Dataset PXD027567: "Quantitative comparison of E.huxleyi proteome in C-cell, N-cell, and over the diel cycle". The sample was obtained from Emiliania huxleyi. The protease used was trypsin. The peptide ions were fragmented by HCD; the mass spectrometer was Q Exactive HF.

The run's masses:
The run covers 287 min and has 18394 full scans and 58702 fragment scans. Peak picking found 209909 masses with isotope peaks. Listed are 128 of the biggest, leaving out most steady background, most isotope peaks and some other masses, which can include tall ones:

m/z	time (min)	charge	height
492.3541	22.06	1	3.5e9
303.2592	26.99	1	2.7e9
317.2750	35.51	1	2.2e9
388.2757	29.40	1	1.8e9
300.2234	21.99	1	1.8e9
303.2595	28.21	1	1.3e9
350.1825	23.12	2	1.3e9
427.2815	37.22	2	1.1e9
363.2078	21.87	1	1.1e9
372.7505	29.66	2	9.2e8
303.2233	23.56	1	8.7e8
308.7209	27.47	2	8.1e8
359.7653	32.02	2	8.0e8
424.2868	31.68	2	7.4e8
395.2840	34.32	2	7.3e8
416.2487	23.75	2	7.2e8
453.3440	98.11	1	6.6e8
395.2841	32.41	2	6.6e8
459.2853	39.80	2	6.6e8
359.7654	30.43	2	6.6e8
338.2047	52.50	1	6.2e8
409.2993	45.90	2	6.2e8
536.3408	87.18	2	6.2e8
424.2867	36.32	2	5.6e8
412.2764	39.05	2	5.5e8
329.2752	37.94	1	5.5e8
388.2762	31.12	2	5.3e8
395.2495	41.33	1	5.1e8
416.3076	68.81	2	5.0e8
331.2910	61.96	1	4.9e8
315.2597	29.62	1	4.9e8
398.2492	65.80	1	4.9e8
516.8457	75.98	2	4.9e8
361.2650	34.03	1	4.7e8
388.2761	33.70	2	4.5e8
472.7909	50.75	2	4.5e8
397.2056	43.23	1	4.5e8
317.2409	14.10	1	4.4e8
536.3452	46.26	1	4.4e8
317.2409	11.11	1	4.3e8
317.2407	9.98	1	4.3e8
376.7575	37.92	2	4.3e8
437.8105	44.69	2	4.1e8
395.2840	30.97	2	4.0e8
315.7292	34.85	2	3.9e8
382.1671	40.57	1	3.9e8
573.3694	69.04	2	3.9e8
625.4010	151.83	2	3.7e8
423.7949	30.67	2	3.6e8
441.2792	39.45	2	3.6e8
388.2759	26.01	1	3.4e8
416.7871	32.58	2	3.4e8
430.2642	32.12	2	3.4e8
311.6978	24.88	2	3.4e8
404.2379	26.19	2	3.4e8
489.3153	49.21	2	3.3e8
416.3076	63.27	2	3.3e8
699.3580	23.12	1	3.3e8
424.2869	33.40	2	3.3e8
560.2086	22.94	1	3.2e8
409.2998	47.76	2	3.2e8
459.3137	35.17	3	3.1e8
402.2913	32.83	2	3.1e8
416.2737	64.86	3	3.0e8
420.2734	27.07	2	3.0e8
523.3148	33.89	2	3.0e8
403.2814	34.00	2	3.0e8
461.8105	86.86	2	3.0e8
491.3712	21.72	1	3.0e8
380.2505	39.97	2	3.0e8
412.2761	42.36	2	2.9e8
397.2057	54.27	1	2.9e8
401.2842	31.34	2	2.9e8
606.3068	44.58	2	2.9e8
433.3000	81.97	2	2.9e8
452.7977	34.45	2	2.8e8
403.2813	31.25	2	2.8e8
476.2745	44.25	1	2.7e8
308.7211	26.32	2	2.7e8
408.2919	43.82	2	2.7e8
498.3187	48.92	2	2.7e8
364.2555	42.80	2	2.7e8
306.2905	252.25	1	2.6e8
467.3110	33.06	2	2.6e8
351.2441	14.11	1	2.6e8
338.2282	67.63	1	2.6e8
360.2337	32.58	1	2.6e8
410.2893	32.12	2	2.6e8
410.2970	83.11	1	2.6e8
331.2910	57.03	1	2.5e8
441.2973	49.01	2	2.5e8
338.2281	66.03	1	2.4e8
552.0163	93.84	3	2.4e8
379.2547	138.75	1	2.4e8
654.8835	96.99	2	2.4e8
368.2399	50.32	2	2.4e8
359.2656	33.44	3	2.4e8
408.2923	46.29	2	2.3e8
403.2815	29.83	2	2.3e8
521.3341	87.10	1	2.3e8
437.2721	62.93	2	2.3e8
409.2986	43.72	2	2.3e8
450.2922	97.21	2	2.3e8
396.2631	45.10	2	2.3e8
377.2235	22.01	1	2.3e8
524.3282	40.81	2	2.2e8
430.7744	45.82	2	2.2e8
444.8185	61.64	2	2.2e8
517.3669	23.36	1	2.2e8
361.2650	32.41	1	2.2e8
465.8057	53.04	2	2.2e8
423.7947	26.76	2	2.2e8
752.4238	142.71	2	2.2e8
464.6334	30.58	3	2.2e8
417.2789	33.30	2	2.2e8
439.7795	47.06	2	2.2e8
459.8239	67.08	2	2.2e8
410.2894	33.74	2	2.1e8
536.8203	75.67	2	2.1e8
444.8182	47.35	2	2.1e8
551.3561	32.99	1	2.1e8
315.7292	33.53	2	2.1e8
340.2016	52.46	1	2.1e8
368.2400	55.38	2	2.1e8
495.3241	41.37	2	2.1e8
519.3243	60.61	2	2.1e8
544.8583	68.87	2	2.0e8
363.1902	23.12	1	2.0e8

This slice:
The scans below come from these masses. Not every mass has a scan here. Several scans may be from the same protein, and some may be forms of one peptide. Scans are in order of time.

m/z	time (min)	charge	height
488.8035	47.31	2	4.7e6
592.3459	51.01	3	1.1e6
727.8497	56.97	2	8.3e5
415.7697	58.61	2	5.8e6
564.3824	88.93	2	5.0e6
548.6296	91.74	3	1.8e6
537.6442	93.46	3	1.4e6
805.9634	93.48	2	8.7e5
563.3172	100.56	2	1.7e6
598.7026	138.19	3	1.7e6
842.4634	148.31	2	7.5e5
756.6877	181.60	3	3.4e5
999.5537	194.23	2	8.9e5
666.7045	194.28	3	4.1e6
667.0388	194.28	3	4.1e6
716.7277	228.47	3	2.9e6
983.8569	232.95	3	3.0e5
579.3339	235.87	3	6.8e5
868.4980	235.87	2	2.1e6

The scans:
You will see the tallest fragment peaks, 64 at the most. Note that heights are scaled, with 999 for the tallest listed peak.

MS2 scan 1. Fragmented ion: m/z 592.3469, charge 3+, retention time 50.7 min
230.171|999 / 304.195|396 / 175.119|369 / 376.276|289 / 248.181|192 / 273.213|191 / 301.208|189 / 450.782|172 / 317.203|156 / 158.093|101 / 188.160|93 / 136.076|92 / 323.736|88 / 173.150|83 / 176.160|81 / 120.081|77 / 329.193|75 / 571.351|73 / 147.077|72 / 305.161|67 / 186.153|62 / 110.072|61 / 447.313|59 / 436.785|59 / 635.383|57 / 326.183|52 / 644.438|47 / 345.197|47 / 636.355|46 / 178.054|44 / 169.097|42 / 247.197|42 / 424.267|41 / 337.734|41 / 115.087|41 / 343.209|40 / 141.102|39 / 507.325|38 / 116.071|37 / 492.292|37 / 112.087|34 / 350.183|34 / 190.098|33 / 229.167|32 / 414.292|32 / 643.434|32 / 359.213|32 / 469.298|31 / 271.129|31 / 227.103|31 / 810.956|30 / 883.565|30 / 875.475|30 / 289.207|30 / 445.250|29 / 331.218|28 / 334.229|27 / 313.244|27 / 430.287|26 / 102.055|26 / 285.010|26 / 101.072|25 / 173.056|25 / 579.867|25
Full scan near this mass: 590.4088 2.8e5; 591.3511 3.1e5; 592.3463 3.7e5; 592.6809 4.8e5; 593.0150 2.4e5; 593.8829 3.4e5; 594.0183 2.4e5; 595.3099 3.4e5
Peak assignments: 101.072 imm. Q; 102.055 imm. E; 112.087 imm. R-17; 136.076 imm. Y; 158.093 y1-17; 175.119 y1; 230.171 tag ion; 289.207 a1; 317.203 b1; 326.183 y3-17; 337.734 b2(2+); 343.209 y3; 450.782 b4(2+); 507.325 b5(2+); 571.351 b6(2+); 635.383 b7(2+); 875.475 y7
Peptide call: [+229.1629]-SK[+229.1629]PEIQQYPAR (prob. 99%)
Source protein: sphingolipid C(9)-methyltransferase (EMIHUDRAFT_365614, R1D4J5)

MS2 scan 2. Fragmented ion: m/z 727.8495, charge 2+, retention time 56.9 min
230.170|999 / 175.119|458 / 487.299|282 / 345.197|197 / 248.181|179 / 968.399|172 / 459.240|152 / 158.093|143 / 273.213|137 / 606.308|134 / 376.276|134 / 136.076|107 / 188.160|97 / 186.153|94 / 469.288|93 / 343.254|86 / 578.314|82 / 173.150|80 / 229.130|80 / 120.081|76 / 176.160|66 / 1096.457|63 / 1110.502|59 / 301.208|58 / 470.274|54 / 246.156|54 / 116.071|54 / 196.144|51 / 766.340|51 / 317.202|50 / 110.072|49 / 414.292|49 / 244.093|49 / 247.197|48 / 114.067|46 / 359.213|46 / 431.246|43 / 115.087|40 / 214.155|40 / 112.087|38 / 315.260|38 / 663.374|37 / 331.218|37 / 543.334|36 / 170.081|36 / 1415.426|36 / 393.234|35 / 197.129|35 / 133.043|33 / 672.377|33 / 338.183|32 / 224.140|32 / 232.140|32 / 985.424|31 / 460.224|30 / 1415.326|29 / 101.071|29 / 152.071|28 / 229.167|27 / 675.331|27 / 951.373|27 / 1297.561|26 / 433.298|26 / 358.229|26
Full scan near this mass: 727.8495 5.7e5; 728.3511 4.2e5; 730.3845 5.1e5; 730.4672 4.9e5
Peak assignments: 101.071 imm. Q; 112.087 imm. R-17; 120.081 imm. F; 133.043 imm. C(cam); 158.093 y1-17; 175.119 y1; 229.130 y2-17; 230.170 tag ion; 246.156 y2; 317.202 a1; 345.197 b1; 431.246 a2; 459.240 b2; 469.288 y4-18; 470.274 y4-17; 487.299 y4; 578.314 a3; 606.308 b3; 766.340 b4; 951.373 b6-17; 968.399 b6; 1096.457 b7; 1110.502 y9
Peptide call: [+229.1629]-DNFC[+57.0215]SDQIAR (prob. 99%)
Source protein: sphingolipid C(9)-methyltransferase (EMIHUDRAFT_365614, R1D4J5)

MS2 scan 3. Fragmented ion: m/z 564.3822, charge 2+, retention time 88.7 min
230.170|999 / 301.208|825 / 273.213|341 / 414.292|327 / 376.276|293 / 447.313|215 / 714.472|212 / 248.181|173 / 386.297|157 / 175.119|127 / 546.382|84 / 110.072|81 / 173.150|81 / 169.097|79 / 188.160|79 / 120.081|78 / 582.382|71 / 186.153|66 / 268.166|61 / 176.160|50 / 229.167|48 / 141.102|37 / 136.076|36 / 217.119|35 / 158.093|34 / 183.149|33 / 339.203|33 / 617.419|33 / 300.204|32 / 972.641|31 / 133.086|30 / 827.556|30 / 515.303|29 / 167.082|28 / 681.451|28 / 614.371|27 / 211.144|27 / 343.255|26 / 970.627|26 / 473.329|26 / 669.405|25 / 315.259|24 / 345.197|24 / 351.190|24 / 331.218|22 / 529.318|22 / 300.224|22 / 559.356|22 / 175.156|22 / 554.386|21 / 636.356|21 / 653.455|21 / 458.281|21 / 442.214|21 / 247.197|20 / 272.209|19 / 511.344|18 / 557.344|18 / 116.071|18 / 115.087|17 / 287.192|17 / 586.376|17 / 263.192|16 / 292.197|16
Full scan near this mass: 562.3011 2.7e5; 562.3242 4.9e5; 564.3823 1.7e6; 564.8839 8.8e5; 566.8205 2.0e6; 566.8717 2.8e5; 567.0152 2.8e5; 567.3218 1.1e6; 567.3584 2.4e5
Peak assignments: 141.102 PA-28 internal; 169.097 PA internal; 183.149 LP-28 internal; 211.144 LP internal; 230.170 tag ion; 268.166 PAV internal; 273.213 a1; 301.208 b1; 339.203 PAVA internal; 376.276 y1; 386.297 a2; 414.292 b2; 447.313 y2; 511.344 b3; 546.382 y3; 554.386 a4; 582.382 b4; 617.419 y4; 653.455 a5; 681.451 b5; 714.472 y5; 827.556 y6
Peptide call: [+229.1629]-ALPAVAK[+229.1629] (prob. 99%)
Source protein: glutathione transferase (EMIHUDRAFT_439151, R1CQH2)

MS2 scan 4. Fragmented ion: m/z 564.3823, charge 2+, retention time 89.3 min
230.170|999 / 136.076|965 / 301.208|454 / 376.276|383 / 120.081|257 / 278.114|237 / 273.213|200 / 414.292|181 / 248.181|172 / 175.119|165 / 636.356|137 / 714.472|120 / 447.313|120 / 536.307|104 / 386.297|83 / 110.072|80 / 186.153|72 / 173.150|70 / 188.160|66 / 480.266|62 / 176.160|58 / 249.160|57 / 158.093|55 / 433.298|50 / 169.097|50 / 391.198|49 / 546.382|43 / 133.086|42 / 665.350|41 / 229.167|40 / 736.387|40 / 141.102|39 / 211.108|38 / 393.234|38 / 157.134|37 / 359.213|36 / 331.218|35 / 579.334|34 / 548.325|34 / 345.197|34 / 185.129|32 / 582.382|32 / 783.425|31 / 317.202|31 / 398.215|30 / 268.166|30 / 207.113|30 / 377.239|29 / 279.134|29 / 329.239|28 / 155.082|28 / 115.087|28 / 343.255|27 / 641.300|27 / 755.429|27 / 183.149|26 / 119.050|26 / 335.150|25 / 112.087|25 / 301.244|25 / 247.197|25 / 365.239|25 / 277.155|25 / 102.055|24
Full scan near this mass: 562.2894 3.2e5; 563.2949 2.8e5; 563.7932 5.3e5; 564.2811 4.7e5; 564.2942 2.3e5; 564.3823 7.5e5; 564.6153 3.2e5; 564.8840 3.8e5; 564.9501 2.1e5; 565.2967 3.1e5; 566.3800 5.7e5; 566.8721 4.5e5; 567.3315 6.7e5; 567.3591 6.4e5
Same precursor as scan 3. The peaks in common include that scan's b1, b2, b4, y1, y2, y3 and y5.
Peak assignments: 230.170 tag ion; 268.166 PAV internal; 273.213 a1; 301.208 b1; 376.276 y1; 386.297 a2; 414.292 b2; 447.313 y2; 546.382 y3; 582.382 b4; 714.472 y5
Peptide call: [+229.1629]-ALPAVAK[+229.1629] (prob. 95%)
Source protein: glutathione transferase (EMIHUDRAFT_439151, R1CQH2)

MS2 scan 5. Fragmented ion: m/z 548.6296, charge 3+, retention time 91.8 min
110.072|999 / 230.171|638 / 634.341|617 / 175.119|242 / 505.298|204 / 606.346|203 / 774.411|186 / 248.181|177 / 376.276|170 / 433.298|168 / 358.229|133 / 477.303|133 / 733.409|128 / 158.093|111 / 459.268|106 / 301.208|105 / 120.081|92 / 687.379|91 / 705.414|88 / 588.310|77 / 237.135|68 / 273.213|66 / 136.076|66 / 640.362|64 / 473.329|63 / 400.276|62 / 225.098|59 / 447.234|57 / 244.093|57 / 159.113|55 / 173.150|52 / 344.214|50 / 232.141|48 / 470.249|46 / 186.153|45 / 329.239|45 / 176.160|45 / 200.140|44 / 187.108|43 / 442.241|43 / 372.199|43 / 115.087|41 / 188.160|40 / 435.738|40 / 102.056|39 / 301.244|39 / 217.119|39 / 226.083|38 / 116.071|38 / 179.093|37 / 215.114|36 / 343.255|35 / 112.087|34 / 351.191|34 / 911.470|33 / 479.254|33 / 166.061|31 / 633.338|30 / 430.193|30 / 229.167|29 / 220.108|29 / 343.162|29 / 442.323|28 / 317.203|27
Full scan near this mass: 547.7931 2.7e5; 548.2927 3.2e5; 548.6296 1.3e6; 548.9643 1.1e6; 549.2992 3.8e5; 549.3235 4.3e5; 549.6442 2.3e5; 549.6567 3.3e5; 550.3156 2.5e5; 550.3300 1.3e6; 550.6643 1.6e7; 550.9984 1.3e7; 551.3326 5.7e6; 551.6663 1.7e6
Peak assignments: 102.056 imm. E; 110.072 imm. H; 112.087 imm. R-17; 120.081 imm. F; 158.093 y1-17; 159.113 SV-28 internal; 175.119 y1; 187.108 SV internal; 215.114 y2-17; 225.098 HS internal; 226.083 EN-18 internal; 230.171 tag ion; 232.141 y2; 237.135 VH internal; 244.093 EN internal; 273.213 a1; 301.208 b1; 343.162 VEN internal; 358.229 b2; 430.193 SVEN internal; 435.738 b6(2+); 442.241 y4-17; 447.234 y8-18(2+); 459.268 y4; 470.249 b7-18(2+); 477.303 a3; 479.254 b7(2+); 505.298 b3; 588.310 y5; 606.346 a4; 634.341 b4; 687.379 y6; 705.414 a5; 733.409 b5; 774.411 y7; 911.470 y8
Peptide call: [+229.1629]-AGFEVHSVENIGR (prob. 99%)
Source protein: sphingolipid C(9)-methyltransferase (EMIHUDRAFT_365614, R1D4J5)

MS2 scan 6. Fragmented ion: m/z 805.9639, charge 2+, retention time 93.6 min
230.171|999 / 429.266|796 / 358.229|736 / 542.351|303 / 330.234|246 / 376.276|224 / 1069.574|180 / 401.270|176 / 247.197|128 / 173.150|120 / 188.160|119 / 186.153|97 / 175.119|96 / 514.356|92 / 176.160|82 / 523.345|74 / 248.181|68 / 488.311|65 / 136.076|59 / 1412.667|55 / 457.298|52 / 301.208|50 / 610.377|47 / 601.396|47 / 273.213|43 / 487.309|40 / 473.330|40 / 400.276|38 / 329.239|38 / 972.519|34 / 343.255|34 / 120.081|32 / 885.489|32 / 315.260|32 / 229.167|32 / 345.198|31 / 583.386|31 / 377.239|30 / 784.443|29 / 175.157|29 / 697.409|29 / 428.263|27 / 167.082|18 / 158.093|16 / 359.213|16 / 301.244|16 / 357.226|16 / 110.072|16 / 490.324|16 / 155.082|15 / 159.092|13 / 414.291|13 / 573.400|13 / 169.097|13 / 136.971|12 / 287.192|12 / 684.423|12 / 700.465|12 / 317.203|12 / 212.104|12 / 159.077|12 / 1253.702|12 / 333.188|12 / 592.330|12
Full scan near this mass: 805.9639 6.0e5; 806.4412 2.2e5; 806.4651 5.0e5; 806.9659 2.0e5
Peak assignments: 120.081 imm. F; 230.171 tag ion; 330.234 a1; 358.229 b1; 376.276 y1; 401.270 a2; 429.266 b2; 514.356 a3; 523.345 y2; 542.351 b3; 610.377 y3; 697.409 y4; 784.443 y5; 885.489 y6; 972.519 y7; 1069.574 y8; 1253.702 y10
Peptide call: [+229.1629]-QALPSTSSSFK[+229.1629] (prob. 99%)
Source protein: sphingolipid C(9)-methyltransferase (EMIHUDRAFT_365614, R1D4J5)

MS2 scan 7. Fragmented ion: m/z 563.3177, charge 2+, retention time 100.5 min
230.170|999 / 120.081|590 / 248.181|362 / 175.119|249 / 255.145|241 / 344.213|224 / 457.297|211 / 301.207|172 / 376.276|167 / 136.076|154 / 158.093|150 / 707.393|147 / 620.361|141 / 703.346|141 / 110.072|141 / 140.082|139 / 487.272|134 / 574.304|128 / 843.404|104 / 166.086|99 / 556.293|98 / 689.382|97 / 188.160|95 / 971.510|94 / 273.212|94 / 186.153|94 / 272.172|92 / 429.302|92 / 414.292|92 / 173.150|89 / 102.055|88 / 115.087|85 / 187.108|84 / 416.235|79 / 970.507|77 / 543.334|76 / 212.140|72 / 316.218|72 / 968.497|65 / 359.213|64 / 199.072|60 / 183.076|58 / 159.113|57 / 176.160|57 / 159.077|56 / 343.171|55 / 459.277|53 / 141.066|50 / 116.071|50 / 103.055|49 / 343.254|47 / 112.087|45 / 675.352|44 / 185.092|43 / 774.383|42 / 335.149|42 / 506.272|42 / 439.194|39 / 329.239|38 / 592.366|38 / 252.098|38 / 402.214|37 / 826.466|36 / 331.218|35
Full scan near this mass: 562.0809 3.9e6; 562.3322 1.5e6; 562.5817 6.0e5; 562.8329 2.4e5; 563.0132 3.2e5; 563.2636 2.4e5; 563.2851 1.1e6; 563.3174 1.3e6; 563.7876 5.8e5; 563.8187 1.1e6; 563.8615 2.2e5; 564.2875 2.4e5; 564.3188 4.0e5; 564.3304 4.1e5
Peak assignments: 112.087 imm. R-17; 120.081 imm. F; 136.076 imm. Y; 158.093 y1-17; 175.119 y1; 230.170 tag ion; 255.145 y2-17; 272.172 y2; 316.218 a1; 344.213 b1; 402.214 y3-17; 429.302 a2; 457.297 b2; 506.272 y4; 592.366 a3; 620.361 b3; 689.382 b4-18; 707.393 b4
Peptide call: [+229.1629]-NLYSFPR (prob. 99%)
Source protein: sphingolipid C(9)-methyltransferase (EMIHUDRAFT_365614, R1D4J5)

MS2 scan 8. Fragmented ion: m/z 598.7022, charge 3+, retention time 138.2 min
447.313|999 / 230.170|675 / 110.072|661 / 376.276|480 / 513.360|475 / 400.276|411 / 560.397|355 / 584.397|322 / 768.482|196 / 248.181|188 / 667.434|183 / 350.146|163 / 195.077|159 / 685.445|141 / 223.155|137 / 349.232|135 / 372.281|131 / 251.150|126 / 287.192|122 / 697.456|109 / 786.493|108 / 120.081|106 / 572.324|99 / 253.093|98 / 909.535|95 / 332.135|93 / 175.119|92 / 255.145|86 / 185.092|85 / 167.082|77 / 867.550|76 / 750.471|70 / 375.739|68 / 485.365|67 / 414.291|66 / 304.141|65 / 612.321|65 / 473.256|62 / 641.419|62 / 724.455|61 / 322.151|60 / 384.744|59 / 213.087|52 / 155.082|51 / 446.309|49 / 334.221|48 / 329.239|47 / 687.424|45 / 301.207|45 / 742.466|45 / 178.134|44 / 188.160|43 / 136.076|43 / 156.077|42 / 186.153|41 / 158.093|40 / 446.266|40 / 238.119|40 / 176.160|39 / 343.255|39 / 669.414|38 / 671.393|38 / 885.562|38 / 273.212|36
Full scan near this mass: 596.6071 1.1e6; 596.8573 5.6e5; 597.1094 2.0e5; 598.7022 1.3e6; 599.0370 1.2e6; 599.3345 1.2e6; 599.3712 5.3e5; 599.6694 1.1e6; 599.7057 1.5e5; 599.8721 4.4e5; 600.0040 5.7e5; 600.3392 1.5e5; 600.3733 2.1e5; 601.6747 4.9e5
Peak assignments: 110.072 imm. H; 185.092 PD-28 internal; 213.087 PD internal; 223.155 HL-28 internal; 230.170 tag ion; 251.150 HL internal; 253.093 DH internal; 287.192 b1; 349.232 y4(2+); 350.146 PDH internal; 372.281 a2; 376.276 y1; 400.276 b2; 446.266 y6-18(2+); 447.313 y2; 485.365 a3; 513.360 b3; 560.397 y3; 584.397 b4; 667.434 b5-18; 685.445 b5; 697.456 y4; 768.482 b6-18; 786.493 b6; 867.550 b7-18; 885.562 b7; 909.535 y6
Peptide call: [+229.1629]-GLIATTVPDHLAK[+229.1629] (prob. 99%)
Source protein: glutathione transferase (EMIHUDRAFT_439151, R1CQH2)

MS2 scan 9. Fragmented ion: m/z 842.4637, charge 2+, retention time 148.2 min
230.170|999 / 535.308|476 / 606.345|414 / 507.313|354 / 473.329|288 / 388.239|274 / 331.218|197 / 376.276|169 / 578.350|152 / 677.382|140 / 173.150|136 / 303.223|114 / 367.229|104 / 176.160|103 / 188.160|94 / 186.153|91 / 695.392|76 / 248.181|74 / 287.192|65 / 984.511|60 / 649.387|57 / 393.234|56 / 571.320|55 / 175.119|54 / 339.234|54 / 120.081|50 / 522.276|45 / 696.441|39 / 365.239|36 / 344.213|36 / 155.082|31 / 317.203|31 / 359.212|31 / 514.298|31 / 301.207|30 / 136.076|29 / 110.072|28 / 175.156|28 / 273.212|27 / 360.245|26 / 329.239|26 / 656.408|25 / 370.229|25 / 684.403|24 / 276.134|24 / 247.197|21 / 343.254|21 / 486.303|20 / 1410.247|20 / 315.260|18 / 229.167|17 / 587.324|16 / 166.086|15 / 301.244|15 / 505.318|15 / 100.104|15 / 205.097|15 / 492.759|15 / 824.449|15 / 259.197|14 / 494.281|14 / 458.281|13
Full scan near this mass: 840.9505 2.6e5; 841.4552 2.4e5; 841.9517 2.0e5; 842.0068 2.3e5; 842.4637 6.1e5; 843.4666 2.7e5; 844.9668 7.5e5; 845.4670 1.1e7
Peak assignments: none
Peptide call: none found

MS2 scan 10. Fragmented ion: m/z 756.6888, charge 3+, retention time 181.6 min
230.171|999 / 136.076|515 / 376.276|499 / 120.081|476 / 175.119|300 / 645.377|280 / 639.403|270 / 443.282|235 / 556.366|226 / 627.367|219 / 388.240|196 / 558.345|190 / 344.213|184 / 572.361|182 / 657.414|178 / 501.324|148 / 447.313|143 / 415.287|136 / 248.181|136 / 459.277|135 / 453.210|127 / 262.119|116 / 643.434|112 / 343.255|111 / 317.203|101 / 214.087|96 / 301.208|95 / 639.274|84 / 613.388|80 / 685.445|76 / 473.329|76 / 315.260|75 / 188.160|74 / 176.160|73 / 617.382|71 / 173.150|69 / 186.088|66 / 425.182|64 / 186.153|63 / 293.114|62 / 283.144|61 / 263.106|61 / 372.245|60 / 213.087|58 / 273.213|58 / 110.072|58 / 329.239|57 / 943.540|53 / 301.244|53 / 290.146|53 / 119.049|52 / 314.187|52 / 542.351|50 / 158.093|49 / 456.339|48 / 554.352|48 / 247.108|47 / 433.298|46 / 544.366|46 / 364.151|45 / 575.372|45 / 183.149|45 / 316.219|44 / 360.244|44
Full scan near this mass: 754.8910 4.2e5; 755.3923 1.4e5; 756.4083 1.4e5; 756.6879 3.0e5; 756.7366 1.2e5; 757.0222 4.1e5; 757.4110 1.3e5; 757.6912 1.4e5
Peak assignments: 120.081 imm. F; 136.076 imm. Y; 158.093 y1-17; 175.119 y1; 230.171 tag ion; 290.146 y2; 317.203 b1; 360.244 a2; 388.240 b2; 453.210 y3; 473.329 a3; 501.324 b3; 558.345 b4; 617.382 a5; 627.367 b5-18; 639.274 y5; 645.377 b5; 943.540 b8
Peptide call: [+229.1629]-SAIGSLGQYFM[+15.9949]NDADYDR (prob. 99%)
Source protein: glutathione transferase (EMIHUDRAFT_439151, R1CQH2)

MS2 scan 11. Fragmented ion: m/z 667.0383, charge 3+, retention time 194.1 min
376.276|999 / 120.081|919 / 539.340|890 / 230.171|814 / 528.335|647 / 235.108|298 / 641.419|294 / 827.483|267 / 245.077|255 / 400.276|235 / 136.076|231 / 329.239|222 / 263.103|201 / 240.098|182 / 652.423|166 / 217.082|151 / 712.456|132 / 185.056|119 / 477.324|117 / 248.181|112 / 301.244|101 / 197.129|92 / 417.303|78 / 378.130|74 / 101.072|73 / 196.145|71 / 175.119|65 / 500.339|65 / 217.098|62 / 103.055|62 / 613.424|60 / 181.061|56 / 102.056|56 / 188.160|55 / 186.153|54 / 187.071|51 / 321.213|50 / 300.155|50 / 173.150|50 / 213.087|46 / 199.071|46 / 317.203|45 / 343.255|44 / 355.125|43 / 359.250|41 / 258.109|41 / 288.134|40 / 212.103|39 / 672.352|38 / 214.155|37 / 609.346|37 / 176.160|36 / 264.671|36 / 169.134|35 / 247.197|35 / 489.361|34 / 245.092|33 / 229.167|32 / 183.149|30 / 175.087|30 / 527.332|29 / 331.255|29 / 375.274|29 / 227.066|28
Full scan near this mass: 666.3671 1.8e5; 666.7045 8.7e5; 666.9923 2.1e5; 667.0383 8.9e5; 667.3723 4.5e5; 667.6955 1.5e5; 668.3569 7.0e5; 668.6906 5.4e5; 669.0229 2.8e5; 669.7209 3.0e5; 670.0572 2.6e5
Peak assignments: 101.072 imm. Q; 102.056 imm. E; 120.081 imm. F; 136.076 imm. Y; 187.071 AD internal; 217.082 DE-28 internal; 227.066 DE-18 internal; 230.171 tag ion; 235.108 DF-28 internal; 240.098 EQ-18 internal; 245.077 DE internal; 258.109 EQ internal; 263.103 DF internal; 300.155 LAD internal; 301.244 a1; 329.239 b1; 359.250 y1-17; 376.276 y1; 378.130 DFD internal; 400.276 b2; 500.339 a3; 528.335 b3; 539.340 y2; 613.424 a4; 641.419 b4; 652.423 y3; 712.456 b5; 827.483 b6
Peptide call: [+229.1629]-VAQLADFDEQLYK[+229.1629] at M+1 (prob. 99%)
Source protein: serine--tRNA ligase (EHUX00137_LOCUS33989, A0A7S3T8D2)

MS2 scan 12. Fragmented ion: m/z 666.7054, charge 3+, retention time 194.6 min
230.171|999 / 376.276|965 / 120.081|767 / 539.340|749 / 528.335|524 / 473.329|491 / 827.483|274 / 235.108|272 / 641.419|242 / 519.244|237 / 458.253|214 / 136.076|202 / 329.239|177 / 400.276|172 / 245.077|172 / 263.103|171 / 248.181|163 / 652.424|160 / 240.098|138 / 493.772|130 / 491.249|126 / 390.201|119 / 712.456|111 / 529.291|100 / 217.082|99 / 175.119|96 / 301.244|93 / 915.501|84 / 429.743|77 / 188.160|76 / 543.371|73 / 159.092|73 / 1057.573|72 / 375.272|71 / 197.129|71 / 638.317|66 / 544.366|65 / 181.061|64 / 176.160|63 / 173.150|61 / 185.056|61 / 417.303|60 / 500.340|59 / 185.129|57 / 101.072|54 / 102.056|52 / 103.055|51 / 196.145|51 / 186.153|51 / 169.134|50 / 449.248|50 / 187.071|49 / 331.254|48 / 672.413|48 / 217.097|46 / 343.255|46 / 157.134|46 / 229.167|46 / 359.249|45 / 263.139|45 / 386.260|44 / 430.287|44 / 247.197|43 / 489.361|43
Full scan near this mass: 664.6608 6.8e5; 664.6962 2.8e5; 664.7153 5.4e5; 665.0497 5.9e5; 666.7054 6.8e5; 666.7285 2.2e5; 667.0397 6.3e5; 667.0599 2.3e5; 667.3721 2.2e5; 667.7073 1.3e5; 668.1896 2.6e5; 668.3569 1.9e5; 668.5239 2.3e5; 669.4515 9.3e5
Peak assignments: 101.072 imm. Q; 102.056 imm. E; 120.081 imm. F; 136.076 imm. Y; 157.134 LA-28 internal; 185.129 LA internal; 187.071 AD internal; 217.082 DE-28 internal; 230.171 tag ion; 235.108 DF-28 internal; 245.077 DE internal; 263.103 DF internal; 301.244 a1; 329.239 b1; 359.249 y1-17; 376.276 y1; 400.276 b2; 500.340 a3; 528.335 b3; 539.340 y2; 641.419 b4; 652.424 y3; 712.456 b5; 827.483 b6
Peptide call: [+229.1629]-VAQLADFDEQLYK[+229.1629] (prob. 99%)
Source protein: serine--tRNA ligase (EHUX00137_LOCUS33989, A0A7S3T8D2)

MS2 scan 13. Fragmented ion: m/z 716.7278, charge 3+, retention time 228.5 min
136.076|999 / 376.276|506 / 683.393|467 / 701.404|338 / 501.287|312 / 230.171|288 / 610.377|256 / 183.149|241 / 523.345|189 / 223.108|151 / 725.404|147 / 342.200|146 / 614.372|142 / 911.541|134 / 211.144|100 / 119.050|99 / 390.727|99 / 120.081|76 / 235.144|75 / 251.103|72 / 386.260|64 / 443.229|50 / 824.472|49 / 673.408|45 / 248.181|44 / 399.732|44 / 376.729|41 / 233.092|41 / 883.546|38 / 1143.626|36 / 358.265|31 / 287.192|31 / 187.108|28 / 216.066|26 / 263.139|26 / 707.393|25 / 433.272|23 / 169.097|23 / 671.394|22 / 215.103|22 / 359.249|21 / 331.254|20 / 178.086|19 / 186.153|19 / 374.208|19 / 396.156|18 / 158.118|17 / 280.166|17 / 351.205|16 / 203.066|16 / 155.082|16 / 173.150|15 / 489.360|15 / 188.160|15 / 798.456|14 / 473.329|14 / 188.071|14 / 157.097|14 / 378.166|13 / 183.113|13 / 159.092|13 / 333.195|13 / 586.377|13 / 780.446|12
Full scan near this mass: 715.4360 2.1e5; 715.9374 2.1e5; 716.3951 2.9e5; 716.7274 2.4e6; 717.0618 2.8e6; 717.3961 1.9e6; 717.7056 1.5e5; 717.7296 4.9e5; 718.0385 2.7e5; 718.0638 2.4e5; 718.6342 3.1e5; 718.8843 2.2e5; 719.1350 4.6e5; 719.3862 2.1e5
Peak assignments: 120.081 imm. F; 136.076 imm. Y; 183.149 PI-28 internal; 187.108 VD-28 internal; 203.066 DS internal; 211.144 PI internal; 215.103 VD internal; 223.108 YS-28 internal; 230.171 tag ion; 233.092 YS-18 internal; 235.144 YV-28 internal; 251.103 YS internal; 263.139 YV internal; 287.192 b1; 358.265 a2; 359.249 y1-17; 374.208 PIY internal; 376.276 y1; 378.166 YVD internal; 386.260 b2; 501.287 b3; 523.345 y2; 586.377 a4; 610.377 y3; 614.372 b4; 673.408 a5; 683.393 b5-18; 701.404 b5; 707.393 y4-18; 725.404 y4; 780.446 b6-18; 798.456 b6; 824.472 y5; 883.546 a7; 911.541 b7; 1143.626 b9-18
Peptide call: [+229.1629]-GVDLSPIYSYVDSFK[+229.1629] (prob. 99%)
Source protein: aspartate--tRNA ligase (EMIHUDRAFT_415539, R1EM78)

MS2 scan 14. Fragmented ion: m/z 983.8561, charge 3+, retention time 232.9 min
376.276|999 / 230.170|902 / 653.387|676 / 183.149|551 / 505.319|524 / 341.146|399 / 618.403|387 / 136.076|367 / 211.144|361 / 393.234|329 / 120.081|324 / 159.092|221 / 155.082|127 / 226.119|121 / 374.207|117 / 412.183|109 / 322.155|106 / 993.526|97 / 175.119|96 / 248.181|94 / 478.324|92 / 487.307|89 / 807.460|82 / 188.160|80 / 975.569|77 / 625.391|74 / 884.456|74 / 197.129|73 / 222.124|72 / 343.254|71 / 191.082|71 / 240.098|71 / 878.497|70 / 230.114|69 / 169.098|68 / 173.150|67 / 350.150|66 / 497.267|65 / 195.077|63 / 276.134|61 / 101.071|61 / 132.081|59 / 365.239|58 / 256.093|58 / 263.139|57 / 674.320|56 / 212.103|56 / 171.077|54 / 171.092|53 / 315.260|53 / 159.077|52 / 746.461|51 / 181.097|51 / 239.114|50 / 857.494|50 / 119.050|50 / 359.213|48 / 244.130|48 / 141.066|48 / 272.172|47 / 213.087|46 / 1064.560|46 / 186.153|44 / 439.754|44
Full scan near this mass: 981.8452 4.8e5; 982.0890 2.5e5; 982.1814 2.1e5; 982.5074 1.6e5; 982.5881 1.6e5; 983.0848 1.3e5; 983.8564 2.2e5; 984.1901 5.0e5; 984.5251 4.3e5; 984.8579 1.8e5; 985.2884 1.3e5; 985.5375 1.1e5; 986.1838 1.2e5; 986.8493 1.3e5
Peak assignments: 101.071 imm. Q; 120.081 imm. F; 136.076 imm. Y; 141.066 AS-18 internal; 155.082 PG internal; 159.077 AS internal; 159.092 imm. W; 183.149 PL-28 internal; 211.144 PL internal; 212.103 TQ-18 internal; 226.119 PGA internal; 230.114 TQ internal; 230.170 tag ion; 322.155 YW-28 internal; 341.146 PGAD internal; 350.150 YW internal; 365.239 a1; 374.207 PLY internal; 376.276 y1; 393.234 b1; 412.183 PGADA internal; 478.324 a2; 487.307 y2-18; 505.319 y2; 618.403 y3; 625.391 a3; 653.387 b3; 746.461 y4; 807.460 b5; 857.494 y5-17; 878.497 b6; 975.569 y6; 993.526 b7; 1064.560 b8
Peptide call: [+229.1629]-YIFPGADASTPLYWYTQQLEK[+229.1629] (prob. 99%)
Source protein: sphingolipid C(9)-methyltransferase (EMIHUDRAFT_365614, R1D4J5)

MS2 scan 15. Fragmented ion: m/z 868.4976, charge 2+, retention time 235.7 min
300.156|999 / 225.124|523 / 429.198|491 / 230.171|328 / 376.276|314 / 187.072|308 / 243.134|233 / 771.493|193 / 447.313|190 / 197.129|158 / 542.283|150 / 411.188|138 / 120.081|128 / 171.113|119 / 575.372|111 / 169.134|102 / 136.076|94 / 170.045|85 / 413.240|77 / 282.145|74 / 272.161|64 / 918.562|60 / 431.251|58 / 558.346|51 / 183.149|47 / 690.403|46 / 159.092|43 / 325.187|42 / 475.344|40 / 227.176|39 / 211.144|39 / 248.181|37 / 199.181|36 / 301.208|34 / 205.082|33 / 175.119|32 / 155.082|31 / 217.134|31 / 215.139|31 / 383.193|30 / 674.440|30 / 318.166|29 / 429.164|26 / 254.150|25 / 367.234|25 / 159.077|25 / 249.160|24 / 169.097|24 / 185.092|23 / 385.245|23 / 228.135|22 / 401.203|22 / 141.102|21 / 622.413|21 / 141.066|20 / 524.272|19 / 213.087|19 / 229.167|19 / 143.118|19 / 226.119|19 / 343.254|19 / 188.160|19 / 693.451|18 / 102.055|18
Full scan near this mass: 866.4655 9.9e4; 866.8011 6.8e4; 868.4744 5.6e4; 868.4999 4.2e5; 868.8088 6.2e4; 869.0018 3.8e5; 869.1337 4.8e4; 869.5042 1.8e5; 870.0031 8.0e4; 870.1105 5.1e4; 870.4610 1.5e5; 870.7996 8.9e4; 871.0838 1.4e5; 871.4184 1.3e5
Peak assignments: 102.055 a1; 120.081 imm. F; 136.076 imm. Y; 143.118 LG-28 internal; 159.077 GE-28 internal; 169.134 PV-28 internal; 171.113 LG internal; 187.072 GE internal; 197.129 PV internal; 199.181 LI-28 internal; 215.139 a2; 225.124 b2-18; 227.176 LI internal; 228.135 VQ internal; 230.171 tag ion; 243.134 b2; 272.161 a3; 282.145 b3-18; 300.156 b3; 325.187 PVQ internal; 376.276 y1; 401.203 a4; 411.188 b4-18; 413.240 LGEL internal; 429.198 b4; 447.313 y2; 524.272 b5-18; 542.283 b5; 558.346 y3-17; 575.372 y3; 674.440 y4; 771.493 y5; 918.562 y6
Peptide call: [+42.0106]-SLGELIYFPVQAK[+229.1629] (prob. 99%)
Source protein: glutathione transferase (EMIHUDRAFT_439151, R1CQH2)

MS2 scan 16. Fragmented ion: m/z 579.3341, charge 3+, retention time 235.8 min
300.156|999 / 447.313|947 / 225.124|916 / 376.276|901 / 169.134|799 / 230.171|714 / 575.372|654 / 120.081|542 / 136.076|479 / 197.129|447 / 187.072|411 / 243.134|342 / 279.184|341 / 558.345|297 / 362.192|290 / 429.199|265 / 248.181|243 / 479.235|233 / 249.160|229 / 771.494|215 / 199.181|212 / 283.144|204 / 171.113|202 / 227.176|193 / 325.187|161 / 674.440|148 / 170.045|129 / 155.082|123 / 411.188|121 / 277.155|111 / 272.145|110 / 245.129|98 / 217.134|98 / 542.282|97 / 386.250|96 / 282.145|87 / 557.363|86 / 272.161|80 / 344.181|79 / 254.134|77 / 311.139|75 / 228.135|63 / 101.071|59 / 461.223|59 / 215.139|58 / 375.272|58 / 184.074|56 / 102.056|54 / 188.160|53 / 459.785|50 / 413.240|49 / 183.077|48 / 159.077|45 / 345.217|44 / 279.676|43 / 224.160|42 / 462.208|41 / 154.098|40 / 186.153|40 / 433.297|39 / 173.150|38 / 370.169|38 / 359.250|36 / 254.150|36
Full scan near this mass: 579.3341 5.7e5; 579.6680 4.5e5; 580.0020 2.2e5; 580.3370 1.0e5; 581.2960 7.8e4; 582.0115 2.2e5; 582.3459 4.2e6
The same neutral mass as scan 15, at another charge and at about the same time. Recurring here: scan 15's b3, b4, b5, y1, y2, y3, y4 and y5.
Peak assignments: 101.071 imm. Q; 102.056 a1; 120.081 imm. F; 136.076 imm. Y; 159.077 GE-28 internal; 169.134 PV-28 internal; 171.113 LG internal; 187.072 GE internal; 197.129 PV internal; 199.181 LI-28 internal; 215.139 a2; 217.134 FP-28 internal; 224.160 y2(2+); 225.124 b2-18; 227.176 LI internal; 228.135 VQ internal; 230.171 tag ion; 243.134 b2; 245.129 FP internal; 249.160 IY-28 internal; 272.161 a3; 277.155 IY internal; 279.676 y3-17(2+); 282.145 b3-18; 283.144 YF-28 internal; 300.156 b3; 311.139 YF internal; 325.187 PVQ internal; 359.250 y1-17; 376.276 y1; 386.250 y5(2+); 411.188 b4-18; 413.240 LGEL internal; 429.199 b4; 447.313 y2; 459.785 y6(2+); 542.282 b5; 557.363 y3-18; 558.345 y3-17; 575.372 y3; 674.440 y4; 771.494 y5
Peptide call: [+42.0106]-SLGELIYFPVQAK[+229.1629] (prob. 99%)
Source protein: glutathione transferase (EMIHUDRAFT_439151, R1CQH2)

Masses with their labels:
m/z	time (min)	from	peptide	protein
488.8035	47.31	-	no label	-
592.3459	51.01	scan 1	[+229.1629]-SK[+229.1629]PEIQQYPAR	sphingolipid C(9)-methyltransferase (R1D4J5)
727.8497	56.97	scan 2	[+229.1629]-DNFC[+57.0215]SDQIAR	sphingolipid C(9)-methyltransferase (R1D4J5)
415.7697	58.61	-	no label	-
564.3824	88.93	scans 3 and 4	[+229.1629]-ALPAVAK[+229.1629]	glutathione transferase (R1CQH2)
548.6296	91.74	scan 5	[+229.1629]-AGFEVHSVENIGR	sphingolipid C(9)-methyltransferase (R1D4J5)
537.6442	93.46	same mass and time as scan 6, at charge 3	[+229.1629]-QALPSTSSSFK[+229.1629]	sphingolipid C(9)-methyltransferase (R1D4J5)
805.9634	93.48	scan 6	[+229.1629]-QALPSTSSSFK[+229.1629]	sphingolipid C(9)-methyltransferase (R1D4J5)
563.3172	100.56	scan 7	[+229.1629]-NLYSFPR	sphingolipid C(9)-methyltransferase (R1D4J5)
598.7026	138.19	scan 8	[+229.1629]-GLIATTVPDHLAK[+229.1629]	glutathione transferase (R1CQH2)
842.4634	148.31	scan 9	no label	-
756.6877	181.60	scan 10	[+229.1629]-SAIGSLGQYFM[+15.9949]NDADYDR	glutathione transferase (R1CQH2)
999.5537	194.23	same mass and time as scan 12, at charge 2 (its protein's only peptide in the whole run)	[+229.1629]-VAQLADFDEQLYK[+229.1629]	serine--tRNA ligase (A0A7S3T8D2) (rests on one peptide)
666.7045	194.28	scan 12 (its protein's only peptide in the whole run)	[+229.1629]-VAQLADFDEQLYK[+229.1629]	serine--tRNA ligase (A0A7S3T8D2) (rests on one peptide)
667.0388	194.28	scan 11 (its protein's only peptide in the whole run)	[+229.1629]-VAQLADFDEQLYK[+229.1629] at M+1	serine--tRNA ligase (A0A7S3T8D2) (rests on one peptide)
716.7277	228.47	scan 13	[+229.1629]-GVDLSPIYSYVDSFK[+229.1629]	aspartate--tRNA ligase (R1EM78)
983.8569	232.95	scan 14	[+229.1629]-YIFPGADASTPLYWYTQQLEK[+229.1629]	sphingolipid C(9)-methyltransferase (R1D4J5)
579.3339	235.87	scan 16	[+42.0106]-SLGELIYFPVQAK[+229.1629]	glutathione transferase (R1CQH2)
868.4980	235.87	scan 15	[+42.0106]-SLGELIYFPVQAK[+229.1629]	glutathione transferase (R1CQH2)

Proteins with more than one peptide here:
- Scans 1, 2, 5, 6, 7 and 14: 6 peptides of sphingolipid C(9)-methyltransferase (EMIHUDRAFT_365614, R1D4J5). These scans cover residues 139-149, 340-373, 391-401 and 432-448 of its 454 residues.
- Scans 3, 4, 8, 10, 15 and 16: 4 peptides of glutathione transferase (EMIHUDRAFT_439151, R1CQH2). These scans cover residues 2-14, 133-145, 199-205 and 211-228 of its 232 residues.